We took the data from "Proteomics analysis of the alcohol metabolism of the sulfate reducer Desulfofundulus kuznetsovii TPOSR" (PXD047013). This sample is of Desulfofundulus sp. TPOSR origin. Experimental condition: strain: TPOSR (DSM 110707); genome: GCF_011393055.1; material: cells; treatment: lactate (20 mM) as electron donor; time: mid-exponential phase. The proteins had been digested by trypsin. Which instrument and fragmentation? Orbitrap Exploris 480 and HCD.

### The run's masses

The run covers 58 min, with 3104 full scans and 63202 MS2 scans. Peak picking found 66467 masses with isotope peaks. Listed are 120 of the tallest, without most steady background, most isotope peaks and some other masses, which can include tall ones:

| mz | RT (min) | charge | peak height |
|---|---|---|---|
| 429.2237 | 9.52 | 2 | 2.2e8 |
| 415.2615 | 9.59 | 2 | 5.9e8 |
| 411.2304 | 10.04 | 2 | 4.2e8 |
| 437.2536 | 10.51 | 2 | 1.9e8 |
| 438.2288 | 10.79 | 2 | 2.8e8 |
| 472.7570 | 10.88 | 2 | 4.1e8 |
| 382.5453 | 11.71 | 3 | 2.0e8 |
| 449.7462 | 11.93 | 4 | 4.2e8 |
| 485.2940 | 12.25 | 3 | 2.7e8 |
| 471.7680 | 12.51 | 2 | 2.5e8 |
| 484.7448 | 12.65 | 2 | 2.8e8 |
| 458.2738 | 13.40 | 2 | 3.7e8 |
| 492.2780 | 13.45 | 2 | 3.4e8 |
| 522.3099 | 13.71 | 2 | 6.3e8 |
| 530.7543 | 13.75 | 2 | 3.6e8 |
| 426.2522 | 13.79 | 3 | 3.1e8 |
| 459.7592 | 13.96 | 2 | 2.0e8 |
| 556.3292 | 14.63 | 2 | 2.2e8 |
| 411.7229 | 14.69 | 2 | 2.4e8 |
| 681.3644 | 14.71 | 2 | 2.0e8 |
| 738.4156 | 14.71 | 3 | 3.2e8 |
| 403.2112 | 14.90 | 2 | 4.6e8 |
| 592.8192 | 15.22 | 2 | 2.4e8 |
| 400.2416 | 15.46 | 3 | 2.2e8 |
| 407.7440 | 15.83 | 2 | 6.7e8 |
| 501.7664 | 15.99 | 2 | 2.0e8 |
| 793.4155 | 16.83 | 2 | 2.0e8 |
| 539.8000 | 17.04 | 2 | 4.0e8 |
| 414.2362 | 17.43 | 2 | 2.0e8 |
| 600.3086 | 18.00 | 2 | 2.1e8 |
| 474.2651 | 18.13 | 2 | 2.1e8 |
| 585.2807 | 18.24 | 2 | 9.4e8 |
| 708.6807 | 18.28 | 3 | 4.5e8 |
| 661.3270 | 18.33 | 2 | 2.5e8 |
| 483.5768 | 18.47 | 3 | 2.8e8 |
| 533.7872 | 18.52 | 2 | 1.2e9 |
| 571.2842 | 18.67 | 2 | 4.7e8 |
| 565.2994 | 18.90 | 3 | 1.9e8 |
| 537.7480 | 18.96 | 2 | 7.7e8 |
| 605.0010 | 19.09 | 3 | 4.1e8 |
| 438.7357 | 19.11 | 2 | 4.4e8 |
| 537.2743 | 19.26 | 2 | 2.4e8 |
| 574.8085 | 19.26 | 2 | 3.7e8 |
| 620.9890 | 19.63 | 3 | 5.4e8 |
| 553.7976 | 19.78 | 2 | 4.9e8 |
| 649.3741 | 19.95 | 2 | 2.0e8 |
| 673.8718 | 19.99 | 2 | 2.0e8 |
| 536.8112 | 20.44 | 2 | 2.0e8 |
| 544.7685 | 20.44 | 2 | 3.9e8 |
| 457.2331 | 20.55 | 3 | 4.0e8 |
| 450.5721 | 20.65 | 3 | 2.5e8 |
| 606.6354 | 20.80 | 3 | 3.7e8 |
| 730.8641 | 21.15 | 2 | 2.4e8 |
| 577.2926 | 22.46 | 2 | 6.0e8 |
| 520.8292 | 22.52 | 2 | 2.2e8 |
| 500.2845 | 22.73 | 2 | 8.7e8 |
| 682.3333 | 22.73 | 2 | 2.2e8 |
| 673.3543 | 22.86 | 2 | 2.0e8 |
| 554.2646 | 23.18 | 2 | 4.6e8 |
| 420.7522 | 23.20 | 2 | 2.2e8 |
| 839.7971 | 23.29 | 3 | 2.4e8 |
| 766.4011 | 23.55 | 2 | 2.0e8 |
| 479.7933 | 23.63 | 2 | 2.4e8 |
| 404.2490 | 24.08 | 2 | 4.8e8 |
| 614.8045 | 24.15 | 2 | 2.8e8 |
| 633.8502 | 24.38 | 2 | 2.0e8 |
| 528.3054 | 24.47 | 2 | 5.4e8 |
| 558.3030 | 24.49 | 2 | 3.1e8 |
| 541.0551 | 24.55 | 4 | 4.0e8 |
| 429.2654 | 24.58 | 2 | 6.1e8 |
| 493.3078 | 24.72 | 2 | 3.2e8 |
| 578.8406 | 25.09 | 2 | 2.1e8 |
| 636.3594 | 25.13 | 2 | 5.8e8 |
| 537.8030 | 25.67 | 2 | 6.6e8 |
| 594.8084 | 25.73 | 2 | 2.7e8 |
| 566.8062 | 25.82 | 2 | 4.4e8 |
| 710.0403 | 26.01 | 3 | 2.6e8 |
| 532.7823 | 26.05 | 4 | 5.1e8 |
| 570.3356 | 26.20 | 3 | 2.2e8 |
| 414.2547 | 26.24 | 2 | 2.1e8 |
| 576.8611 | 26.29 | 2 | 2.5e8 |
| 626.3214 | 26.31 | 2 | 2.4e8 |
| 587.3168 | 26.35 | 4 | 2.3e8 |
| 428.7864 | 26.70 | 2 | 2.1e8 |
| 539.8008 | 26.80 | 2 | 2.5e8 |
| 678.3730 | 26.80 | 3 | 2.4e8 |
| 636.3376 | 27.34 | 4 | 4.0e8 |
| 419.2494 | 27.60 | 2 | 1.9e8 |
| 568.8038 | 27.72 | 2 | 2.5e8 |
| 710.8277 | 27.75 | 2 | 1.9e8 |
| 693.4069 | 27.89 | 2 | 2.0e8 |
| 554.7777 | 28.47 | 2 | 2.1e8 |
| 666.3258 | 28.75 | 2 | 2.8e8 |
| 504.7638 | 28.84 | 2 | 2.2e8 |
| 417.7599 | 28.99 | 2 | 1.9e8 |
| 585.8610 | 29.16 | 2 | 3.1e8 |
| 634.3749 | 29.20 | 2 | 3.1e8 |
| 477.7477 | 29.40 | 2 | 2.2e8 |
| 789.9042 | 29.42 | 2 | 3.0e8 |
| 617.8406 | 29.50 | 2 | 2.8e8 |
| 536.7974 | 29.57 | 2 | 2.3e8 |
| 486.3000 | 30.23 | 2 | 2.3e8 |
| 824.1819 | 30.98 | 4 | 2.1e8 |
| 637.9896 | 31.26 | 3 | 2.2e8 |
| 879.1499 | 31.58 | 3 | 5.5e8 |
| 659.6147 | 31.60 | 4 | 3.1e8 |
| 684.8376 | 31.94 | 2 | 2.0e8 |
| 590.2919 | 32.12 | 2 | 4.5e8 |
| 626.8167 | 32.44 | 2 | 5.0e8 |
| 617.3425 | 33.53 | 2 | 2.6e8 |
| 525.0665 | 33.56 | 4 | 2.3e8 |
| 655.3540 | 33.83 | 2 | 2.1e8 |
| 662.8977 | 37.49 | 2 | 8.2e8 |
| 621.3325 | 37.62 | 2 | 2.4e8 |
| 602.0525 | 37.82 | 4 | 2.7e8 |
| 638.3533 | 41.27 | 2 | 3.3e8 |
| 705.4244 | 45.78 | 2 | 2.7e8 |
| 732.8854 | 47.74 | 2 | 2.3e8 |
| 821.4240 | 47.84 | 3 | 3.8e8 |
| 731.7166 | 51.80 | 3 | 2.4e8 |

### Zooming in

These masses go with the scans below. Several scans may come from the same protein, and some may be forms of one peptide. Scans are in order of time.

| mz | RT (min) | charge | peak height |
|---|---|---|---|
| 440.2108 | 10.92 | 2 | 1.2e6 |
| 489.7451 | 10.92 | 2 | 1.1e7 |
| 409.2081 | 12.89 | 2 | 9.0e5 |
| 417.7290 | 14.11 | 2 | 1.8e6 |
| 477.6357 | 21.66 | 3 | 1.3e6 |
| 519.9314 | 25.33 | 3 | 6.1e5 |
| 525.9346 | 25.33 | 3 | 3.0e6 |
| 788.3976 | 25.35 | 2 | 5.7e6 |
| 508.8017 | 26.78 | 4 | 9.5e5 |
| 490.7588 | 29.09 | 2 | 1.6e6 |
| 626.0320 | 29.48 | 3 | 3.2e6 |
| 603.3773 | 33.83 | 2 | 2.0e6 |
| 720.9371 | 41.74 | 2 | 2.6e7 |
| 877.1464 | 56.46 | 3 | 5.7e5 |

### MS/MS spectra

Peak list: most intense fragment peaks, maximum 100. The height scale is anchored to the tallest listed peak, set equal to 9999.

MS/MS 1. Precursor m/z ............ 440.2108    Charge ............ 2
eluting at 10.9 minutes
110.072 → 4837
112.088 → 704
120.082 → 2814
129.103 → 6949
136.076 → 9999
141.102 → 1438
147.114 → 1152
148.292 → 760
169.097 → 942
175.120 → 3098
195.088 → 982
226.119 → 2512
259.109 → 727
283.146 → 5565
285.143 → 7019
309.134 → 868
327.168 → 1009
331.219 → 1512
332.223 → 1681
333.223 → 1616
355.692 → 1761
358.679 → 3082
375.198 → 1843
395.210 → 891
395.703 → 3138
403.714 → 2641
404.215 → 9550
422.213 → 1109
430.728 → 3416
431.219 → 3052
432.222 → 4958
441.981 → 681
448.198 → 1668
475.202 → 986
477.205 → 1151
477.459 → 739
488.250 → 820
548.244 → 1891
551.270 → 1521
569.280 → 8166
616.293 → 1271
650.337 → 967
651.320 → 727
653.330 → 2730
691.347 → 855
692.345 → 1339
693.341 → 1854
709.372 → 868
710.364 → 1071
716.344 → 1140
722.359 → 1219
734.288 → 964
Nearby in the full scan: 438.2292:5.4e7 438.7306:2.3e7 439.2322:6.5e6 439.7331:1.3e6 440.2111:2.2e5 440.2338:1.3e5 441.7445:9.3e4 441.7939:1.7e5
Peptide matches:
- YFHGNNK, 98%
Interpreted peaks: y1 +K 147.114, y3 +NN 375.198, y4 +G 432.222, y5 +H 569.280, y5 2+ 285.143, y6 +F 716.344, y6 2+ 358.679, b3 +YFH 448.198, y1-H2O 129.103, a2 283.146, int HG 195.088, int HGN 309.134, imm. H 110.072, imm. F 120.082, imm. Y 136.076

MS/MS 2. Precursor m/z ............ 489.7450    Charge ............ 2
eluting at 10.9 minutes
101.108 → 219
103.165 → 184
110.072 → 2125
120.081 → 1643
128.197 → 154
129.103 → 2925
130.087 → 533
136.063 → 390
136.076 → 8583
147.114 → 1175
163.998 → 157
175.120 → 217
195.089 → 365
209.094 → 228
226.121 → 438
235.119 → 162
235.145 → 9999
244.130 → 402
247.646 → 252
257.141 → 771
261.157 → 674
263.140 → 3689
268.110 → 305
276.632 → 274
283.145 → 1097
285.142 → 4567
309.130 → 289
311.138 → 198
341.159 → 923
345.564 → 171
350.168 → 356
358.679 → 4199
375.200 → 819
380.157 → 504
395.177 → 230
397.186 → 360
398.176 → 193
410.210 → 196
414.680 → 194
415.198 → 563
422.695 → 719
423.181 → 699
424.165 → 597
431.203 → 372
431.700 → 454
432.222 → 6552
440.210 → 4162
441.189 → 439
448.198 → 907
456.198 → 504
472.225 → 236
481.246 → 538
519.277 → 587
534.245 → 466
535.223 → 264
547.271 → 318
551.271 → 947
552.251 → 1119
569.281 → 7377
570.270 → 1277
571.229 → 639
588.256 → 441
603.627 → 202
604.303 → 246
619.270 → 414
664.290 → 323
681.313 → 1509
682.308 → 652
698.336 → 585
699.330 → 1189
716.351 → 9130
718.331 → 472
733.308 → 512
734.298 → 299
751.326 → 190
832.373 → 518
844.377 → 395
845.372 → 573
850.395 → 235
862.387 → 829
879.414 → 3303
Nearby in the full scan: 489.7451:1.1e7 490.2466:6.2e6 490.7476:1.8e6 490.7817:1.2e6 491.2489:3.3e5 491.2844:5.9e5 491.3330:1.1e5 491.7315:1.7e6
Against scan 1, the neutral mass is about 99.07 Da heavier. The two peak together, so the shorter may have broken off the longer in the ion source. Shared peaks include that scan's y1, y3, y4, y5, y5 2+, y6 and y6 2+. Moved by the same mass: that scan's b3 to 547.271 (b4 here).
Peptide matches:
- VYFHGNNK, 99%
Interpreted peaks: y1 +K 147.114, y2 +N 261.157, y3 +N 375.200, y4 +G 432.222, y5 +H 569.281, y5 2+ 285.142, y6 +F 716.351, y6 2+ 358.679, y7 +Y 879.414, y7 2+ 440.210, b2 +VY 263.140, b3 +F 410.210, b4 +H 547.271, b6 +GN 718.331, b7 +N 832.373, y1-H2O 129.103, y1-NH3 130.087, y2-NH3 244.130, y4-NH3 415.198, y5-NH3 552.251, y5-NH3 2+ 276.632, y6-NH3 699.330, y6-NH3 2+ 350.168, y7-NH3 862.387, y7-NH3 2+ 431.700, a2 235.145, a4 519.277, int HG 195.089, int YF-CO 283.145, int HGN 309.130, int YF 311.138, int YFH 448.198, int FHGN 456.198, imm. K 101.108, imm. H 110.072, imm. F 120.081, imm. Y 136.076

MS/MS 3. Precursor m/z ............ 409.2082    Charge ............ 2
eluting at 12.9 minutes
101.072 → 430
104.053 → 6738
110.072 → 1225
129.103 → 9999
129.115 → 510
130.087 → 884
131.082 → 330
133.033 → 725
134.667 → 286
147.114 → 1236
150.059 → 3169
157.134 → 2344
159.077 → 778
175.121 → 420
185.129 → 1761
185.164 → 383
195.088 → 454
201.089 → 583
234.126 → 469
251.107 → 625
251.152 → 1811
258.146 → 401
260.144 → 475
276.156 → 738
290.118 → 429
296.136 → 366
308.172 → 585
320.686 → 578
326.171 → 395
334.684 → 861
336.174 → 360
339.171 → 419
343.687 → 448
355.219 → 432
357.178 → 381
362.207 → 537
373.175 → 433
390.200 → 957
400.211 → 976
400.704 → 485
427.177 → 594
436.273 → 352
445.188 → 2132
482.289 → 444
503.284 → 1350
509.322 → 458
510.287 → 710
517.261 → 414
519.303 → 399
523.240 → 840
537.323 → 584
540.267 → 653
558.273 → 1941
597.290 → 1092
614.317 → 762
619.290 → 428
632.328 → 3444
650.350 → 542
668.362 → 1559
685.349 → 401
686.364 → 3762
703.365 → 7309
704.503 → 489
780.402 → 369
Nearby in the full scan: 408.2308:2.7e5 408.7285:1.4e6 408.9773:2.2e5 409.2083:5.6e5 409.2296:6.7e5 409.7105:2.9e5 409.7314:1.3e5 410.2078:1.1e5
Peptide matches:
- MKLHGTM, 99%
Interpreted peaks: y1 +M 150.059, y2 +T 251.107, y4 +HG 445.188, y5 +L 558.273, y6 +K 686.364, y6 2+ 343.687, b2 +MK 260.144, b4 +LH 510.287, b6 +GT 668.362, b6 2+ 334.684, y3-H2O 290.118, y4-H2O 427.177, y5-H2O 540.267, b3-H2O 355.219, b6-H2O 650.350, b6-NH3 2+ 326.171, a4 482.289, int HGT 296.136, int LHG 308.172, imm. M 104.053, imm. H 110.072

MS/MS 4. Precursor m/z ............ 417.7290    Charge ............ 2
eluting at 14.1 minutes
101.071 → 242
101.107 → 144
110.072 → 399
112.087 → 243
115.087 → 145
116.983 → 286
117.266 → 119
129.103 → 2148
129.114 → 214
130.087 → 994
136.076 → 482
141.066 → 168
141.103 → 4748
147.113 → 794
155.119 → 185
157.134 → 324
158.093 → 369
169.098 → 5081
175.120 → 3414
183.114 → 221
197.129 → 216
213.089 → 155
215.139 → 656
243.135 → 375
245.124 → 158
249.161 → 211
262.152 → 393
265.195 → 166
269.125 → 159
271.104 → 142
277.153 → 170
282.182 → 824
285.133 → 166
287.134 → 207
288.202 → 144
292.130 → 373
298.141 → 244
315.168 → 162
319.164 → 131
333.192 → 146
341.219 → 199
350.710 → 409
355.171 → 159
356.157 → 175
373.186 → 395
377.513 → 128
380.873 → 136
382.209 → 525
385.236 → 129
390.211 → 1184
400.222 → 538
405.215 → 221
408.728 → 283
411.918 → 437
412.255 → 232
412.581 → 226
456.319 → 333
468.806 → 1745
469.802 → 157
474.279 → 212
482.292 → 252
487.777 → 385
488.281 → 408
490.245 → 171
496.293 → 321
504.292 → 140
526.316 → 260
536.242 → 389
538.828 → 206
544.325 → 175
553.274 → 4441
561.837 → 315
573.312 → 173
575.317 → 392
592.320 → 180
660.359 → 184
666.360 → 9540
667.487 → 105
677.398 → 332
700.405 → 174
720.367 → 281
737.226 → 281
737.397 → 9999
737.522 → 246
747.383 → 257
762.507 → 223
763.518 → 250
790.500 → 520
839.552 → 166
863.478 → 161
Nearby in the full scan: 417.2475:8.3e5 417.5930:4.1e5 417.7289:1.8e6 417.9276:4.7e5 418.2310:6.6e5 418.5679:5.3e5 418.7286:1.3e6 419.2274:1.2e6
Peptide matches:
- PALYQSR, 99%
Interpreted peaks: y1 +R 175.120, y2 +S 262.152, y3 +Q 390.211, y4 +Y 553.274, y5 +L 666.360, y6 +A 737.397, b2 +PA 169.098, b3 +L 282.182, y1-NH3 158.093, y2-NH3 245.124, y3-NH3 373.186, y6-NH3 720.367, a2 141.103, p-H2O 2+ 408.728, int YQ 292.130, int LYQ 405.215, imm. Q 101.071, imm. R-NH3 112.087, imm. R 129.114, imm. Y 136.076

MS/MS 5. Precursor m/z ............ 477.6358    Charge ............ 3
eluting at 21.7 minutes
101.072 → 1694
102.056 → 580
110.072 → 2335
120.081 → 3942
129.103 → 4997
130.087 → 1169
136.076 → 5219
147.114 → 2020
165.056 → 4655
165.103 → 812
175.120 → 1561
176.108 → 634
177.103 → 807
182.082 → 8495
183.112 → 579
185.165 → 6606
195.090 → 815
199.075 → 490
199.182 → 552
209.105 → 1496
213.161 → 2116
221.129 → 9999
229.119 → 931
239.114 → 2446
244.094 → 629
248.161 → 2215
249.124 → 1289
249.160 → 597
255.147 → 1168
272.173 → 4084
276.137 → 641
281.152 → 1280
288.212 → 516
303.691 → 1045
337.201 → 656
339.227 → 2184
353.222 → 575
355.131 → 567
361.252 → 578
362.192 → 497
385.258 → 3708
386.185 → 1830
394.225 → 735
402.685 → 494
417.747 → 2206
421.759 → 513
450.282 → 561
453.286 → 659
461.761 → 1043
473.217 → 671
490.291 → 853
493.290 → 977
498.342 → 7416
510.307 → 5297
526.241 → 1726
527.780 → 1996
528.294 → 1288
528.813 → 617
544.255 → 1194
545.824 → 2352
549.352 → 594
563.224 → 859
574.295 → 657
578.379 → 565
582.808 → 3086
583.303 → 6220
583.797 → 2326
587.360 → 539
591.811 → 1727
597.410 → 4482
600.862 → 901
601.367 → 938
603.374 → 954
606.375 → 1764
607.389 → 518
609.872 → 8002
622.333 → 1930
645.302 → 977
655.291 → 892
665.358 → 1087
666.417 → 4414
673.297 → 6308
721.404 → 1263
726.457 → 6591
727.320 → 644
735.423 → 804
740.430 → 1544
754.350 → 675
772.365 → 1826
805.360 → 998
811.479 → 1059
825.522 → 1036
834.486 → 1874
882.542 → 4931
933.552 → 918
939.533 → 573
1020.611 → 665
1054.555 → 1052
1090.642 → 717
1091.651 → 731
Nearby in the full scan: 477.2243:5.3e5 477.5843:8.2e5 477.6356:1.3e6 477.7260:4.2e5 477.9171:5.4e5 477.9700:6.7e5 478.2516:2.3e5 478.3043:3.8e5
Peptide matches: unknown

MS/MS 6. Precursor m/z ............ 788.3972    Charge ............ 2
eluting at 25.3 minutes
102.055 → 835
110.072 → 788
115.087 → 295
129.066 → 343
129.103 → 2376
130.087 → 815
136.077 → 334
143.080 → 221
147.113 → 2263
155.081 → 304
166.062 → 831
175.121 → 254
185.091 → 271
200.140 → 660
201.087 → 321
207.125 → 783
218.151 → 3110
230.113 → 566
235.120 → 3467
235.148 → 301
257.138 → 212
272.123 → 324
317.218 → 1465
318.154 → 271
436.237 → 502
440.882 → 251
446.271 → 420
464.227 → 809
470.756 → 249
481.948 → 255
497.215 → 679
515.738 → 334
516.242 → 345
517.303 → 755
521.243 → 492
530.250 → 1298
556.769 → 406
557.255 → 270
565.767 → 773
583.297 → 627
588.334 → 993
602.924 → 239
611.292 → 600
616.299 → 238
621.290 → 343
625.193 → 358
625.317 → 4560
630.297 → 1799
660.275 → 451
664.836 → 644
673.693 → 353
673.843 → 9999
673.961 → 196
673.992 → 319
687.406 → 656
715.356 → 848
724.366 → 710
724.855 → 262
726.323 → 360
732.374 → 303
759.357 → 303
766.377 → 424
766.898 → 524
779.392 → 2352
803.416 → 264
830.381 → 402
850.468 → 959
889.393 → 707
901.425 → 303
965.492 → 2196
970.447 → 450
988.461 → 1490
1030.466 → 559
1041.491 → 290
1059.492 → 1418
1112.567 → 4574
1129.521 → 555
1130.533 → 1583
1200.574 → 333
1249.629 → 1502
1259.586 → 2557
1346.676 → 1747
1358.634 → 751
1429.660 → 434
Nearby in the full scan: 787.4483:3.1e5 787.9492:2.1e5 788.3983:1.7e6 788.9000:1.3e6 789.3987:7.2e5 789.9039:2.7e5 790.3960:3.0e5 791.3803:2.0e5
Peptide matches:
- GATPHFDYVAAEVAK, 99%
Interpreted peaks: y1 +K 147.113, y2 +A 218.151, y3 +V 317.218, y5 +AE 517.303, y6 +A 588.334, y7 +V 687.406, y8 +Y 850.468, y9 +D 965.492, y10 +F 1112.567, y11 +H 1249.629, y11 2+ 625.317, y12 +P 1346.676, y12 2+ 673.843, y13 2+ +T 724.366, b2 +GA 129.066, b3 +T 230.113, b5 +PH 464.227, b6 +F 611.292, b7 +D 726.323, b8 +Y 889.393, b9 +V 988.461, b10 +A 1059.492, b10 2+ 530.250, b11 +A 1130.533, b11 2+ 565.767, b12 +E 1259.586, b12 2+ 630.297, b13 +V 1358.634, b14 +A 1429.660, y1-H2O 129.103, y1-NH3 130.087, y2-H2O 200.140, y12-H2O 2+ 664.836, y13-H2O 2+ 715.356, b9-H2O 970.447, b10-H2O 1041.491, b10-H2O 2+ 521.243, b11-H2O 2+ 556.769, b12-H2O 2+ 621.290, a6 583.297, p-H2O 2+ 779.392, int AA-CO 115.087, int AA 143.080, int AE 201.087, int PH-CO 207.125, int PH 235.120, int AAE 272.123, int PHFD 497.215, int PHFDY 660.275, imm. E 102.055, imm. H 110.072, imm. Y 136.077

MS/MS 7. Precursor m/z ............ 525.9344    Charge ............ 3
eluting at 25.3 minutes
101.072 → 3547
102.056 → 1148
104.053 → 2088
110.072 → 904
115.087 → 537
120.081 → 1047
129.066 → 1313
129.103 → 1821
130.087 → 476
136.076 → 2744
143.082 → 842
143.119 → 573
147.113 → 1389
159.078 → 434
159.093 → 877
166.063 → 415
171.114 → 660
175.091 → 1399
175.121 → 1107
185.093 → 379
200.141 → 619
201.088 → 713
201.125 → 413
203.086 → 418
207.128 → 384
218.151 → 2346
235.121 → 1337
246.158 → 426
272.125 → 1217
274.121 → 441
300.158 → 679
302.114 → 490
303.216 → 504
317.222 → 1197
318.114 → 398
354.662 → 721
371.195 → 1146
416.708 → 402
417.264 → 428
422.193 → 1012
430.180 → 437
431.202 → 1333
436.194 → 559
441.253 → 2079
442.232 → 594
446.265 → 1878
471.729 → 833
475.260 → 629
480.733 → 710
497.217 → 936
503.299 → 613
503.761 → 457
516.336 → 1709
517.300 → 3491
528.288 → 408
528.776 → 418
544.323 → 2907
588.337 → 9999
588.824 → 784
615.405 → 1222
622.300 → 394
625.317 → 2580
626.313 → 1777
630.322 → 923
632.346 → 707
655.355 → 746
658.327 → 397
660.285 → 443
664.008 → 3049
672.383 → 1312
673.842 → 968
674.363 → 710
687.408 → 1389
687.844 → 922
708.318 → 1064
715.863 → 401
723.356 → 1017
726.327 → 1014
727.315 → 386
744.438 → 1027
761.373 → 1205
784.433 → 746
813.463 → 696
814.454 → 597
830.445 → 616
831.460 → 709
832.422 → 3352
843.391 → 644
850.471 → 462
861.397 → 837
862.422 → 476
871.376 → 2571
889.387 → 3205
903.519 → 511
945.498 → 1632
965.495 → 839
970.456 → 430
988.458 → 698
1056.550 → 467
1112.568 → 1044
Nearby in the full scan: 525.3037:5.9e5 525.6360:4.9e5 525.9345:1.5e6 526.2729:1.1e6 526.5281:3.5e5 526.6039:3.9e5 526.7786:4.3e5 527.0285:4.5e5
Same neutral mass as scan 6, in a different charge state and at about the same time. The peaks in common include scan 6's y5, y6, y7, y8, y9, y10, y11 2+ and y12 2+.
Peptide matches:
- GATPHFDYVAAEVAK, 99%
Interpreted peaks: y1 +K 147.113, y2 +A 218.151, y3 +V 317.222, y4 +E 446.265, y5 +A 517.300, y6 +A 588.337, y7 +V 687.408, y8 +Y 850.471, y9 +D 965.495, y10 +F 1112.568, y11 2+ +H 625.317, y12 2+ +P 673.842, b2 +GA 129.066, b7 726.327, b8 +Y 889.387, b9 +V 988.458, y1-H2O 129.103, y1-NH3 130.087, y2-H2O 200.141, y2-NH3 201.125, b7-H2O 708.318, b7-H2O 2+ 354.662, b8-H2O 871.376, b8-H2O 2+ 436.194, b9-H2O 970.456, a2 101.072, a8 861.397, int AA-CO 115.087, int AA 143.082, int VA-CO 143.119, int VA 171.114, int AE 201.088, int PH 235.121, int AAE 272.125, int AEV 300.158, int VAAE 371.195, int PHFD 497.217, int PHFDY 660.285, imm. E 102.056, imm. H 110.072, imm. F 120.081, imm. Y 136.076

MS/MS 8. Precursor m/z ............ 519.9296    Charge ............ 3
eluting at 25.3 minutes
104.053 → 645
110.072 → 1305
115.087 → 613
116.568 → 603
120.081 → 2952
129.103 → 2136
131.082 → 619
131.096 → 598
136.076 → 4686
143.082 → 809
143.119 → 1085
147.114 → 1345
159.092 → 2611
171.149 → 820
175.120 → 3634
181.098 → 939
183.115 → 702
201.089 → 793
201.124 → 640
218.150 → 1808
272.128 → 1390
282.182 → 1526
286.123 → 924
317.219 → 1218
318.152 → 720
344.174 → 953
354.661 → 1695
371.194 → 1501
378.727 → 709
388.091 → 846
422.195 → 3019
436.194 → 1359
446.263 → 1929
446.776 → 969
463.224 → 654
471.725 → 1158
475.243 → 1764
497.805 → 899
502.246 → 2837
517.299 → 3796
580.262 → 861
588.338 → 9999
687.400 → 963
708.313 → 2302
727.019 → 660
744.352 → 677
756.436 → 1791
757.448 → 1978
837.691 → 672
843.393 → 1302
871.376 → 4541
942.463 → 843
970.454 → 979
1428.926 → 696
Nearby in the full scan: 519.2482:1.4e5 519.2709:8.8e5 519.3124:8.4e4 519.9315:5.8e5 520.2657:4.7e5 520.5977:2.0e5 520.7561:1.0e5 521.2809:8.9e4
Peptide matches:
- GAT[-18.0106]PHFDYVAAEVAK, 45%
- GATPHFD[-18.0106]YVAAEVAK, 35%
These differ only in where the modification sits.
Interpreted peaks (top candidate): y1 +K 147.114, y2 +A 218.150, y3 +V 317.219, y4 +E 446.263, y5 +A 517.299, y6 +A 588.338, y7 +V 687.400, b7 708.313, b7 2+ 354.661, b8 +Y 871.376, b8 2+ 436.194, b9 +V 970.454, y1-H2O 129.103, y2-NH3 201.124, int AA-CO 115.087, int AA 143.082, int T[-18.0106]P 181.098, int AE 201.089, int AAE 272.128, int VAAE 371.194, imm. H 110.072, imm. F 120.081, imm. Y 136.076

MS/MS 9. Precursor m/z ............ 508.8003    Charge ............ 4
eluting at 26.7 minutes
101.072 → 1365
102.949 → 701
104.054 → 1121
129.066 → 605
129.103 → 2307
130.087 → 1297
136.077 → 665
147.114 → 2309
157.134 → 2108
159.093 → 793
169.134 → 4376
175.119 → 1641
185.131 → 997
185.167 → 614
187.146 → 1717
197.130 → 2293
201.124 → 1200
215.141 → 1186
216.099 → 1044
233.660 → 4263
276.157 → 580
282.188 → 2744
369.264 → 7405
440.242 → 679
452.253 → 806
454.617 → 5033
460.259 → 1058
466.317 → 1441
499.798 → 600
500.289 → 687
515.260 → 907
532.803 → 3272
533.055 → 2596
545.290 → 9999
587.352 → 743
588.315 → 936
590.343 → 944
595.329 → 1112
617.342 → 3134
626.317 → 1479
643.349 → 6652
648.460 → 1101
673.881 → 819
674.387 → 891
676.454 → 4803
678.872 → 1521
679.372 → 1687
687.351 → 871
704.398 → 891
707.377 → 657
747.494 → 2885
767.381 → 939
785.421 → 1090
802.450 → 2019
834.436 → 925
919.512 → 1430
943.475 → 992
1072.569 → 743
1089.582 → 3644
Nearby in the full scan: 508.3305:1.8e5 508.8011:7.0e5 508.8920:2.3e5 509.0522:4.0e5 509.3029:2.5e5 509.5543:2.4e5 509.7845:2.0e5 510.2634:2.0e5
Peptide matches:
- RIVPPLAPVPFRDQVAEK, 90%
Interpreted peaks: y1 +K 147.114, y2 +E 276.157, y9 1089.582, y9 2+ 545.290, y11 2+ +PV 643.349, y12 2+ +A 678.872, b3 +RIV 369.264, b3 2+ 185.131, b4 +P 466.317, b4 2+ 233.660, b5 2+ +P 282.188, b6 +L 676.454, b7 +A 747.494, y1-H2O 129.103, y1-NH3 130.087, a6 648.460, int VP-CO 169.134, int VP 197.130, imm. Q 101.072, y12 2+ isotope 679.372

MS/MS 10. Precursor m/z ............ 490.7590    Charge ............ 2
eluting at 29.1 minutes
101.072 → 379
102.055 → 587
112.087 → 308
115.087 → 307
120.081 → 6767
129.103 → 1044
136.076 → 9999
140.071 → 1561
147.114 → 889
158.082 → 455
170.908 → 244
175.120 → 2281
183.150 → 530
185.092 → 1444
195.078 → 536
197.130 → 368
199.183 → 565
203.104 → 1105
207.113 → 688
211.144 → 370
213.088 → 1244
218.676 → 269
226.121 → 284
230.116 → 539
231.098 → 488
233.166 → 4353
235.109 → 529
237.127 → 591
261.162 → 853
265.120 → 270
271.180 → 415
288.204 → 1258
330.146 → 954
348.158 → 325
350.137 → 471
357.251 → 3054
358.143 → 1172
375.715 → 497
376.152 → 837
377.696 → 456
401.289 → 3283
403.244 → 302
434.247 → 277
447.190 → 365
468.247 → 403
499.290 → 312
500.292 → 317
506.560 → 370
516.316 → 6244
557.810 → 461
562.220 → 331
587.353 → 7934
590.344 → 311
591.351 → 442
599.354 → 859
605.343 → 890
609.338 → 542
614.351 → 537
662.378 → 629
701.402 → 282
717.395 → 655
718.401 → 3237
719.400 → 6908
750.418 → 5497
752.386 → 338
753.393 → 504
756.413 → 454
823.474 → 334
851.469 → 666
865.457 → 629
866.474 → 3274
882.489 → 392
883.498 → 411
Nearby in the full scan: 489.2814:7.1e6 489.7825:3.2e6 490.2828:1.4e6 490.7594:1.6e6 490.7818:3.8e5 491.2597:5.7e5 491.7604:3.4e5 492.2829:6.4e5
Peptide matches:
- ETYADLLR, 99%
Interpreted peaks: y1 +R 175.120, y2 +L 288.204, y3 +L 401.289, y4 +D 516.316, y5 +A 587.353, y6 +Y 750.418, y6 2+ 375.715, y7 +T 851.469, b2 +ET 231.098, y2-NH3 271.180, y4-NH3 499.290, b2-H2O 213.088, b3-H2O 376.152, b4-H2O 447.190, b5-H2O 562.220, a1 102.055, a2 203.104, int YA-CO 207.113, int YA 235.109, int TY-CO 237.127, int TY 265.120, int YAD 350.137, imm. R-NH3 112.087, imm. Y 136.076

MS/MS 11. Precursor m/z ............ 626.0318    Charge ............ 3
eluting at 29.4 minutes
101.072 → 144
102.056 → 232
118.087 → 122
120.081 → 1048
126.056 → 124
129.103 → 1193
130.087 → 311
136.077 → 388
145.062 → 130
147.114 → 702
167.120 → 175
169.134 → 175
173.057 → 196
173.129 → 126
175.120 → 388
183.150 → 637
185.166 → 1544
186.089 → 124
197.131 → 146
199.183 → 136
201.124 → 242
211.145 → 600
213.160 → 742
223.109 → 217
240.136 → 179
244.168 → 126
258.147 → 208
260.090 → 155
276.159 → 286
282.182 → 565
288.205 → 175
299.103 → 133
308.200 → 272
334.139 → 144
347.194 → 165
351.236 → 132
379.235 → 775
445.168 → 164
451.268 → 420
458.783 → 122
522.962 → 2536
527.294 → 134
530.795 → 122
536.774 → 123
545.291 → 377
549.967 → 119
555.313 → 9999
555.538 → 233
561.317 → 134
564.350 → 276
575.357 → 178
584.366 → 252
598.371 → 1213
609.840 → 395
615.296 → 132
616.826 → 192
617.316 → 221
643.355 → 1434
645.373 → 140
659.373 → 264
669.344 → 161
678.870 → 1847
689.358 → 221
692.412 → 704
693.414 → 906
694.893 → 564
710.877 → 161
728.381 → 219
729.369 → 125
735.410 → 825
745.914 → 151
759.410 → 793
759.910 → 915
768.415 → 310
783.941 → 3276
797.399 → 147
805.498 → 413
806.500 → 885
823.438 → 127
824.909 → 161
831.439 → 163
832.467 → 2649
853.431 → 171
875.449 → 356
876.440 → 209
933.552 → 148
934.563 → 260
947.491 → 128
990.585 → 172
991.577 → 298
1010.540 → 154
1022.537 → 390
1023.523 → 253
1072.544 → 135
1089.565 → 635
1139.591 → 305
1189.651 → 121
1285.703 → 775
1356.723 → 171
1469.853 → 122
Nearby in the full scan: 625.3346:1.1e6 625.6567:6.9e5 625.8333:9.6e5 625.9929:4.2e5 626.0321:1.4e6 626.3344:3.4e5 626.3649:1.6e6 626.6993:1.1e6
Compared with scan 9, the neutral mass is about 156.10 Da lighter. The peaks in common include scan 9's y1, y2, y9, y9 2+, y11 2+ and y12 2+. Moved by the same mass: that scan's b3 to 213.160 (b2 here).
Peptide matches:
- IVPPLAPVPFRDQVAEK, 99%
Interpreted peaks: y1 +K 147.114, y2 +E 276.159, y3 +A 347.194, y6 +DQV 689.358, y9 +PFR 1089.565, y9 2+ 545.291, y11 +PV 1285.703, y11 2+ 643.355, y12 +A 1356.723, y12 2+ 678.870, y13 2+ +L 735.410, y14 2+ +P 783.941, y14 3+ 522.962, y15 2+ +P 832.467, y15 3+ 555.313, b2 +IV 213.160, y1-H2O 129.103, y1-NH3 130.087, y2-H2O 258.147, y9-NH3 1072.544, y9-NH3 2+ 536.774, a2 185.166, int PLA 282.182, int PPL 308.200, int PPLA 379.235, int PPLAPV 575.357, imm. Q 101.072, imm. E 102.056, imm. F 120.081

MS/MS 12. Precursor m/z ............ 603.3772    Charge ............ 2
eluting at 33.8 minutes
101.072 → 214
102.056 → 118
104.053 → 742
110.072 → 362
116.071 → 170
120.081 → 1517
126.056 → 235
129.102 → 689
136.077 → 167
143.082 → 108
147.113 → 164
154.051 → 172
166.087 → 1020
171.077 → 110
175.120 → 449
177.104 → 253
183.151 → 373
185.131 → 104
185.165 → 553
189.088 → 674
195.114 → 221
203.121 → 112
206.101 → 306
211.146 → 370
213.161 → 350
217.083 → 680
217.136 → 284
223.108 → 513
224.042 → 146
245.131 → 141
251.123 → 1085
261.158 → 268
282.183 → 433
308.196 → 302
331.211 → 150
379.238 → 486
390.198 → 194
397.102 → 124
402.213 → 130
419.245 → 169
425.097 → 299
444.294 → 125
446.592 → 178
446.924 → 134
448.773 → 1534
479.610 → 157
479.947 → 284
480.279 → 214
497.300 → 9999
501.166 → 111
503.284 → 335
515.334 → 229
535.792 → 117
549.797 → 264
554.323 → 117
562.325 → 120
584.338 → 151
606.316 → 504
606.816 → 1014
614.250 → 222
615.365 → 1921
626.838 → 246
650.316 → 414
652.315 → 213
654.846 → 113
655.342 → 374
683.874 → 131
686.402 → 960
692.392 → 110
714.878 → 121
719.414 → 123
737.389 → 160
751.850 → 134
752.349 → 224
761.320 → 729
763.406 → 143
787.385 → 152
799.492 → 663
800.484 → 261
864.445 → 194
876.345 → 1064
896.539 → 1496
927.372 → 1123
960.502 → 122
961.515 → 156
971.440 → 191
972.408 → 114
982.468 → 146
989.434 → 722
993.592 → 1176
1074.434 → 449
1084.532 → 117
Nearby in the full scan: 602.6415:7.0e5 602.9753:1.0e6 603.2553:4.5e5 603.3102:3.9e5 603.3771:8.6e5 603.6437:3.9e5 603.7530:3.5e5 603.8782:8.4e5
Relative to scan 11, this peptide measures about 670.33 Da lighter. Shared peaks include scan 11's b2. Shifted by that mass, divided by the ion's charge: scan 11's y11 to 615.365 (y5 here), y12 to 686.402 (y6 here), y14 2+ to 448.773 (y8 2+ here), y15 2+ to 497.300 (y9 2+ here).
Peptide matches:
- IVPPLAPVPFR, 99%
Interpreted peaks: y1 +R 175.120, y3 +PF 419.245, y5 +PV 615.365, y6 +A 686.402, y7 +L 799.492, y8 +P 896.539, y8 2+ 448.773, y9 +P 993.592, y9 2+ 497.300, b2 +IV 213.161, y3-NH3 402.213, a2 185.165, int PL-CO 183.151, int LA 185.131, int PP 195.114, int PL 211.146, int PF-CO 217.136, int PF 245.131, int PLA 282.183, int PPL 308.196, int PPLA 379.238, imm. F 120.081

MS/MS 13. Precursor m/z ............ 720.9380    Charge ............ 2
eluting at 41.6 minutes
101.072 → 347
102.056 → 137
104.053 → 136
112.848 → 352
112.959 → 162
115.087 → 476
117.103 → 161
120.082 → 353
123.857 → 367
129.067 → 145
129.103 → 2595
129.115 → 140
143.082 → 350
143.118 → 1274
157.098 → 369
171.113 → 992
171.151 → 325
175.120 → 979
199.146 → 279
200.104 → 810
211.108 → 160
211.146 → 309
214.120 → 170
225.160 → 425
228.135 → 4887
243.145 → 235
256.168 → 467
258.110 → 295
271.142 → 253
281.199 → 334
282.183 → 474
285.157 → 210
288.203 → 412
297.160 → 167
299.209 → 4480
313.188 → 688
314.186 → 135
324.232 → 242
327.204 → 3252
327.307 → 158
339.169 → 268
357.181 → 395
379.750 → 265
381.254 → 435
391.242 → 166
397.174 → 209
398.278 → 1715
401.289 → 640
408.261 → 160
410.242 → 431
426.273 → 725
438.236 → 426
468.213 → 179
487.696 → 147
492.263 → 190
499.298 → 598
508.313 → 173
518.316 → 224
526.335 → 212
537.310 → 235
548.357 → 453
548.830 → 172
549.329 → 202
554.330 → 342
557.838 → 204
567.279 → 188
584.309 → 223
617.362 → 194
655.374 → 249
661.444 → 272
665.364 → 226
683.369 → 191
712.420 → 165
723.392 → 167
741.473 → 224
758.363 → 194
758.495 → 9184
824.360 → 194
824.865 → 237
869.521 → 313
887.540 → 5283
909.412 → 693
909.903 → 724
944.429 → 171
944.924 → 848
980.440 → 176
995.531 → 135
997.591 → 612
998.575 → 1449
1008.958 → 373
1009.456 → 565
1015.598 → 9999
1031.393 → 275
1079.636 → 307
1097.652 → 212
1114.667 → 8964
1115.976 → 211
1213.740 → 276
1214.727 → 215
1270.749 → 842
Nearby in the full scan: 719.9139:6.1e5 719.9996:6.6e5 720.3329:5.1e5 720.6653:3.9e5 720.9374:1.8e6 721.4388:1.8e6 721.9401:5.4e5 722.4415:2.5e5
Peptide matches:
- GLGVVQEPLFIIR, 99%
Interpreted peaks: y1 +R 175.120, y2 +I 288.203, y3 +I 401.289, y4 +F 548.357, y5 +L 661.444, y6 +P 758.495, y6 2+ 379.750, y7 +E 887.540, y8 +Q 1015.598, y9 +V 1114.667, y9 2+ 557.838, y10 +V 1213.740, y11 +G 1270.749, b2 +GL 171.113, b3 +G 228.135, b4 +V 327.204, b5 +V 426.273, b6 +Q 554.330, b7 +E 683.369, y6-NH3 741.473, y7-H2O 869.521, y8-H2O 997.591, y8-NH3 998.575, y8-H2O 2+ 499.298, y9-NH3 1097.652, y9-H2O 2+ 548.830, y9-NH3 2+ 549.329, b5-H2O 408.261, b6-NH3 537.310, b7-H2O 665.364, a2 143.118, a4 299.209, a5 398.278, a6 526.335, p-NH3 2+ 712.420, int GV-CO 129.103, int GV 157.098, int VV-CO 171.151, int VV 199.146, int PL 211.146, int GVV 256.168, int QE 258.110, int VQE-H2O 339.169, int VQE 357.181, imm. Q 101.072, imm. E 102.056, imm. F 120.082, imm. R 129.115

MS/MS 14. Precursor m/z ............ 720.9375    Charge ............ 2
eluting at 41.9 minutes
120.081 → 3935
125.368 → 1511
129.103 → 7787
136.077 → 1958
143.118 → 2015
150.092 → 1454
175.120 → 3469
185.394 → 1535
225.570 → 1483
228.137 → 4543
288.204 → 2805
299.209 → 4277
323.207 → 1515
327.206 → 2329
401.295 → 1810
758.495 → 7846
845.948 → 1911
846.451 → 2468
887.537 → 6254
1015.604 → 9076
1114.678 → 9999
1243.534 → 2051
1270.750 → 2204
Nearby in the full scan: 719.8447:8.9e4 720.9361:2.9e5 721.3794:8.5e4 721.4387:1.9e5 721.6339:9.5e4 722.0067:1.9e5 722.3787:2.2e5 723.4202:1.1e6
The same precursor as scan 13 and at about the same time. Shared peaks include that scan's y1, y2, y3, y6, y7, y8, y9 and y11.
Peptide matches:
- GLGVVQEPLFIIR, 99%
Interpreted peaks: y1 +R 175.120, y2 +I 288.204, y3 +I 401.295, y6 +PLF 758.495, y7 +E 887.537, y8 +Q 1015.604, y9 +V 1114.678, y11 +GV 1270.750, b3 +GLG 228.137, b4 +V 327.206, a2 143.118, a4 299.209, imm. F 120.081

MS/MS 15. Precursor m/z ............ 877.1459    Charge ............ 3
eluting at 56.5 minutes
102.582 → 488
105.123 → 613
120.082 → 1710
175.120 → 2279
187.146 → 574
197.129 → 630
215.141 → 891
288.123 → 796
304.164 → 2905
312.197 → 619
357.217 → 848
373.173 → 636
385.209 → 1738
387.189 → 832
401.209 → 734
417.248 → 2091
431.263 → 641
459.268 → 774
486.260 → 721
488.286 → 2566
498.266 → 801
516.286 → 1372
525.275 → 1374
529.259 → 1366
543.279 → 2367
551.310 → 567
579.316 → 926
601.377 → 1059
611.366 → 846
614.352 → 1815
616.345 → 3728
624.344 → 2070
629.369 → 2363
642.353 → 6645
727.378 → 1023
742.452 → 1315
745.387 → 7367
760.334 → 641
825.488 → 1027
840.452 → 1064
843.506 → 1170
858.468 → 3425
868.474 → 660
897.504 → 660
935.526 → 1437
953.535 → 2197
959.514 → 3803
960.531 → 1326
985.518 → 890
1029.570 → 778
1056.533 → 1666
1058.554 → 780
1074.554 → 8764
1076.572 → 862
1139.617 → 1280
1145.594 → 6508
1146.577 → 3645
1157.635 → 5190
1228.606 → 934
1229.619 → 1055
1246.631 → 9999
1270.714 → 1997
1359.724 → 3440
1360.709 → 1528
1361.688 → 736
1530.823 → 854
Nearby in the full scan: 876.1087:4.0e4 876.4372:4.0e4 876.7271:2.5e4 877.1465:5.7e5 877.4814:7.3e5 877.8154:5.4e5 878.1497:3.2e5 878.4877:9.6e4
Peptide matches:
- VGLDTGVPTIFGIITADTLEQAIER, 99%
Interpreted peaks: y1 +R 175.120, y2 +E 304.164, y3 +I 417.248, y4 +A 488.286, y5 +Q 616.345, y6 +E 745.387, y7 +L 858.468, y8 +T 959.514, y9 +D 1074.554, y10 +A 1145.594, y11 +T 1246.631, y12 +I 1359.724, b4 385.209, b5 +T 486.260, b6 +G 543.279, b7 +V 642.353, b9 +PT 840.452, b10 +I 953.535, b12 +FG 1157.635, b13 +I 1270.714, y6-H2O 727.378, y9-H2O 1056.533, y9-NH3 2+ 529.259, y11-H2O 1228.606, y11-NH3 1229.619, b6-H2O 525.275, b7-H2O 624.344, b10-H2O 935.526, b12-H2O 1139.617, a4 357.217, a7 614.352, int TI-CO 187.146, int VP 197.129, int TI 215.141, int TAD 288.123, int DTGV 373.173, int GLDT 387.189, int ITAD 401.209, int PTIFG 516.286, int PTIFGI 629.369, imm. F 120.082

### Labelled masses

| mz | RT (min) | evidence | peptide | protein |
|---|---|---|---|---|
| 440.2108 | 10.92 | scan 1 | YFHGNNK | lysA |
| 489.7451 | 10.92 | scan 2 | VYFHGNNK | lysA |
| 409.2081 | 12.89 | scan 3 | MKLHGTM | a variant or close relative of lysA |
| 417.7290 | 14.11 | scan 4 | PALYQSR | lysA |
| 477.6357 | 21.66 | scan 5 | unlabelled | - |
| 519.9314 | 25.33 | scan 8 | GAT[-18.0106]PHFDYVAAEVAK (site uncertain) | ribH |
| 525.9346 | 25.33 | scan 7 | GATPHFDYVAAEVAK | ribH |
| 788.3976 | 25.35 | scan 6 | GATPHFDYVAAEVAK | ribH |
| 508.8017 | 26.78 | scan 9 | RIVPPLAPVPFRDQVAEK | Glycolate oxidase iron-sulfur subunit (A0A1M6KQL2) |
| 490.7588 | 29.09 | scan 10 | ETYADLLR | lysA |
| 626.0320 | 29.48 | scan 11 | IVPPLAPVPFRDQVAEK | Glycolate oxidase iron-sulfur subunit (A0A1M6KQL2) |
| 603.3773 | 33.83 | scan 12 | IVPPLAPVPFR | Glycolate oxidase iron-sulfur subunit (A0A1M6KQL2) |
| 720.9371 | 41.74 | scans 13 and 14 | GLGVVQEPLFIIR | Glycolate oxidase iron-sulfur subunit (A0A1M6KQL2) |
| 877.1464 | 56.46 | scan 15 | VGLDTGVPTIFGIITADTLEQAIER | ribH |

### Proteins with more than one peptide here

- Scans 1, 2, 3, 4 and 10: 5 peptides of Diaminopimelate decarboxylase (lysA, A0A1M6HEM3, Desulfofundulus thermosubterraneus) or of its close relatives.
- Scans 6, 7, 8 and 15: 2 peptides of 6,7-dimethyl-8-ribityllumazine synthase (ribH, A0A1M6KFX8, Desulfofundulus thermosubterraneus). These scans cover residues 85-99 and 104-128 of its 155 residues.
- Scans 9, 11, 12, 13 and 14: 4 peptides of Glycolate oxidase iron-sulfur subunit (SAMN02745219_02945, A0A1M6KQL2, Desulfofundulus thermosubterraneus). These scans cover residues 153-170 and 322-334 of its 422 residues.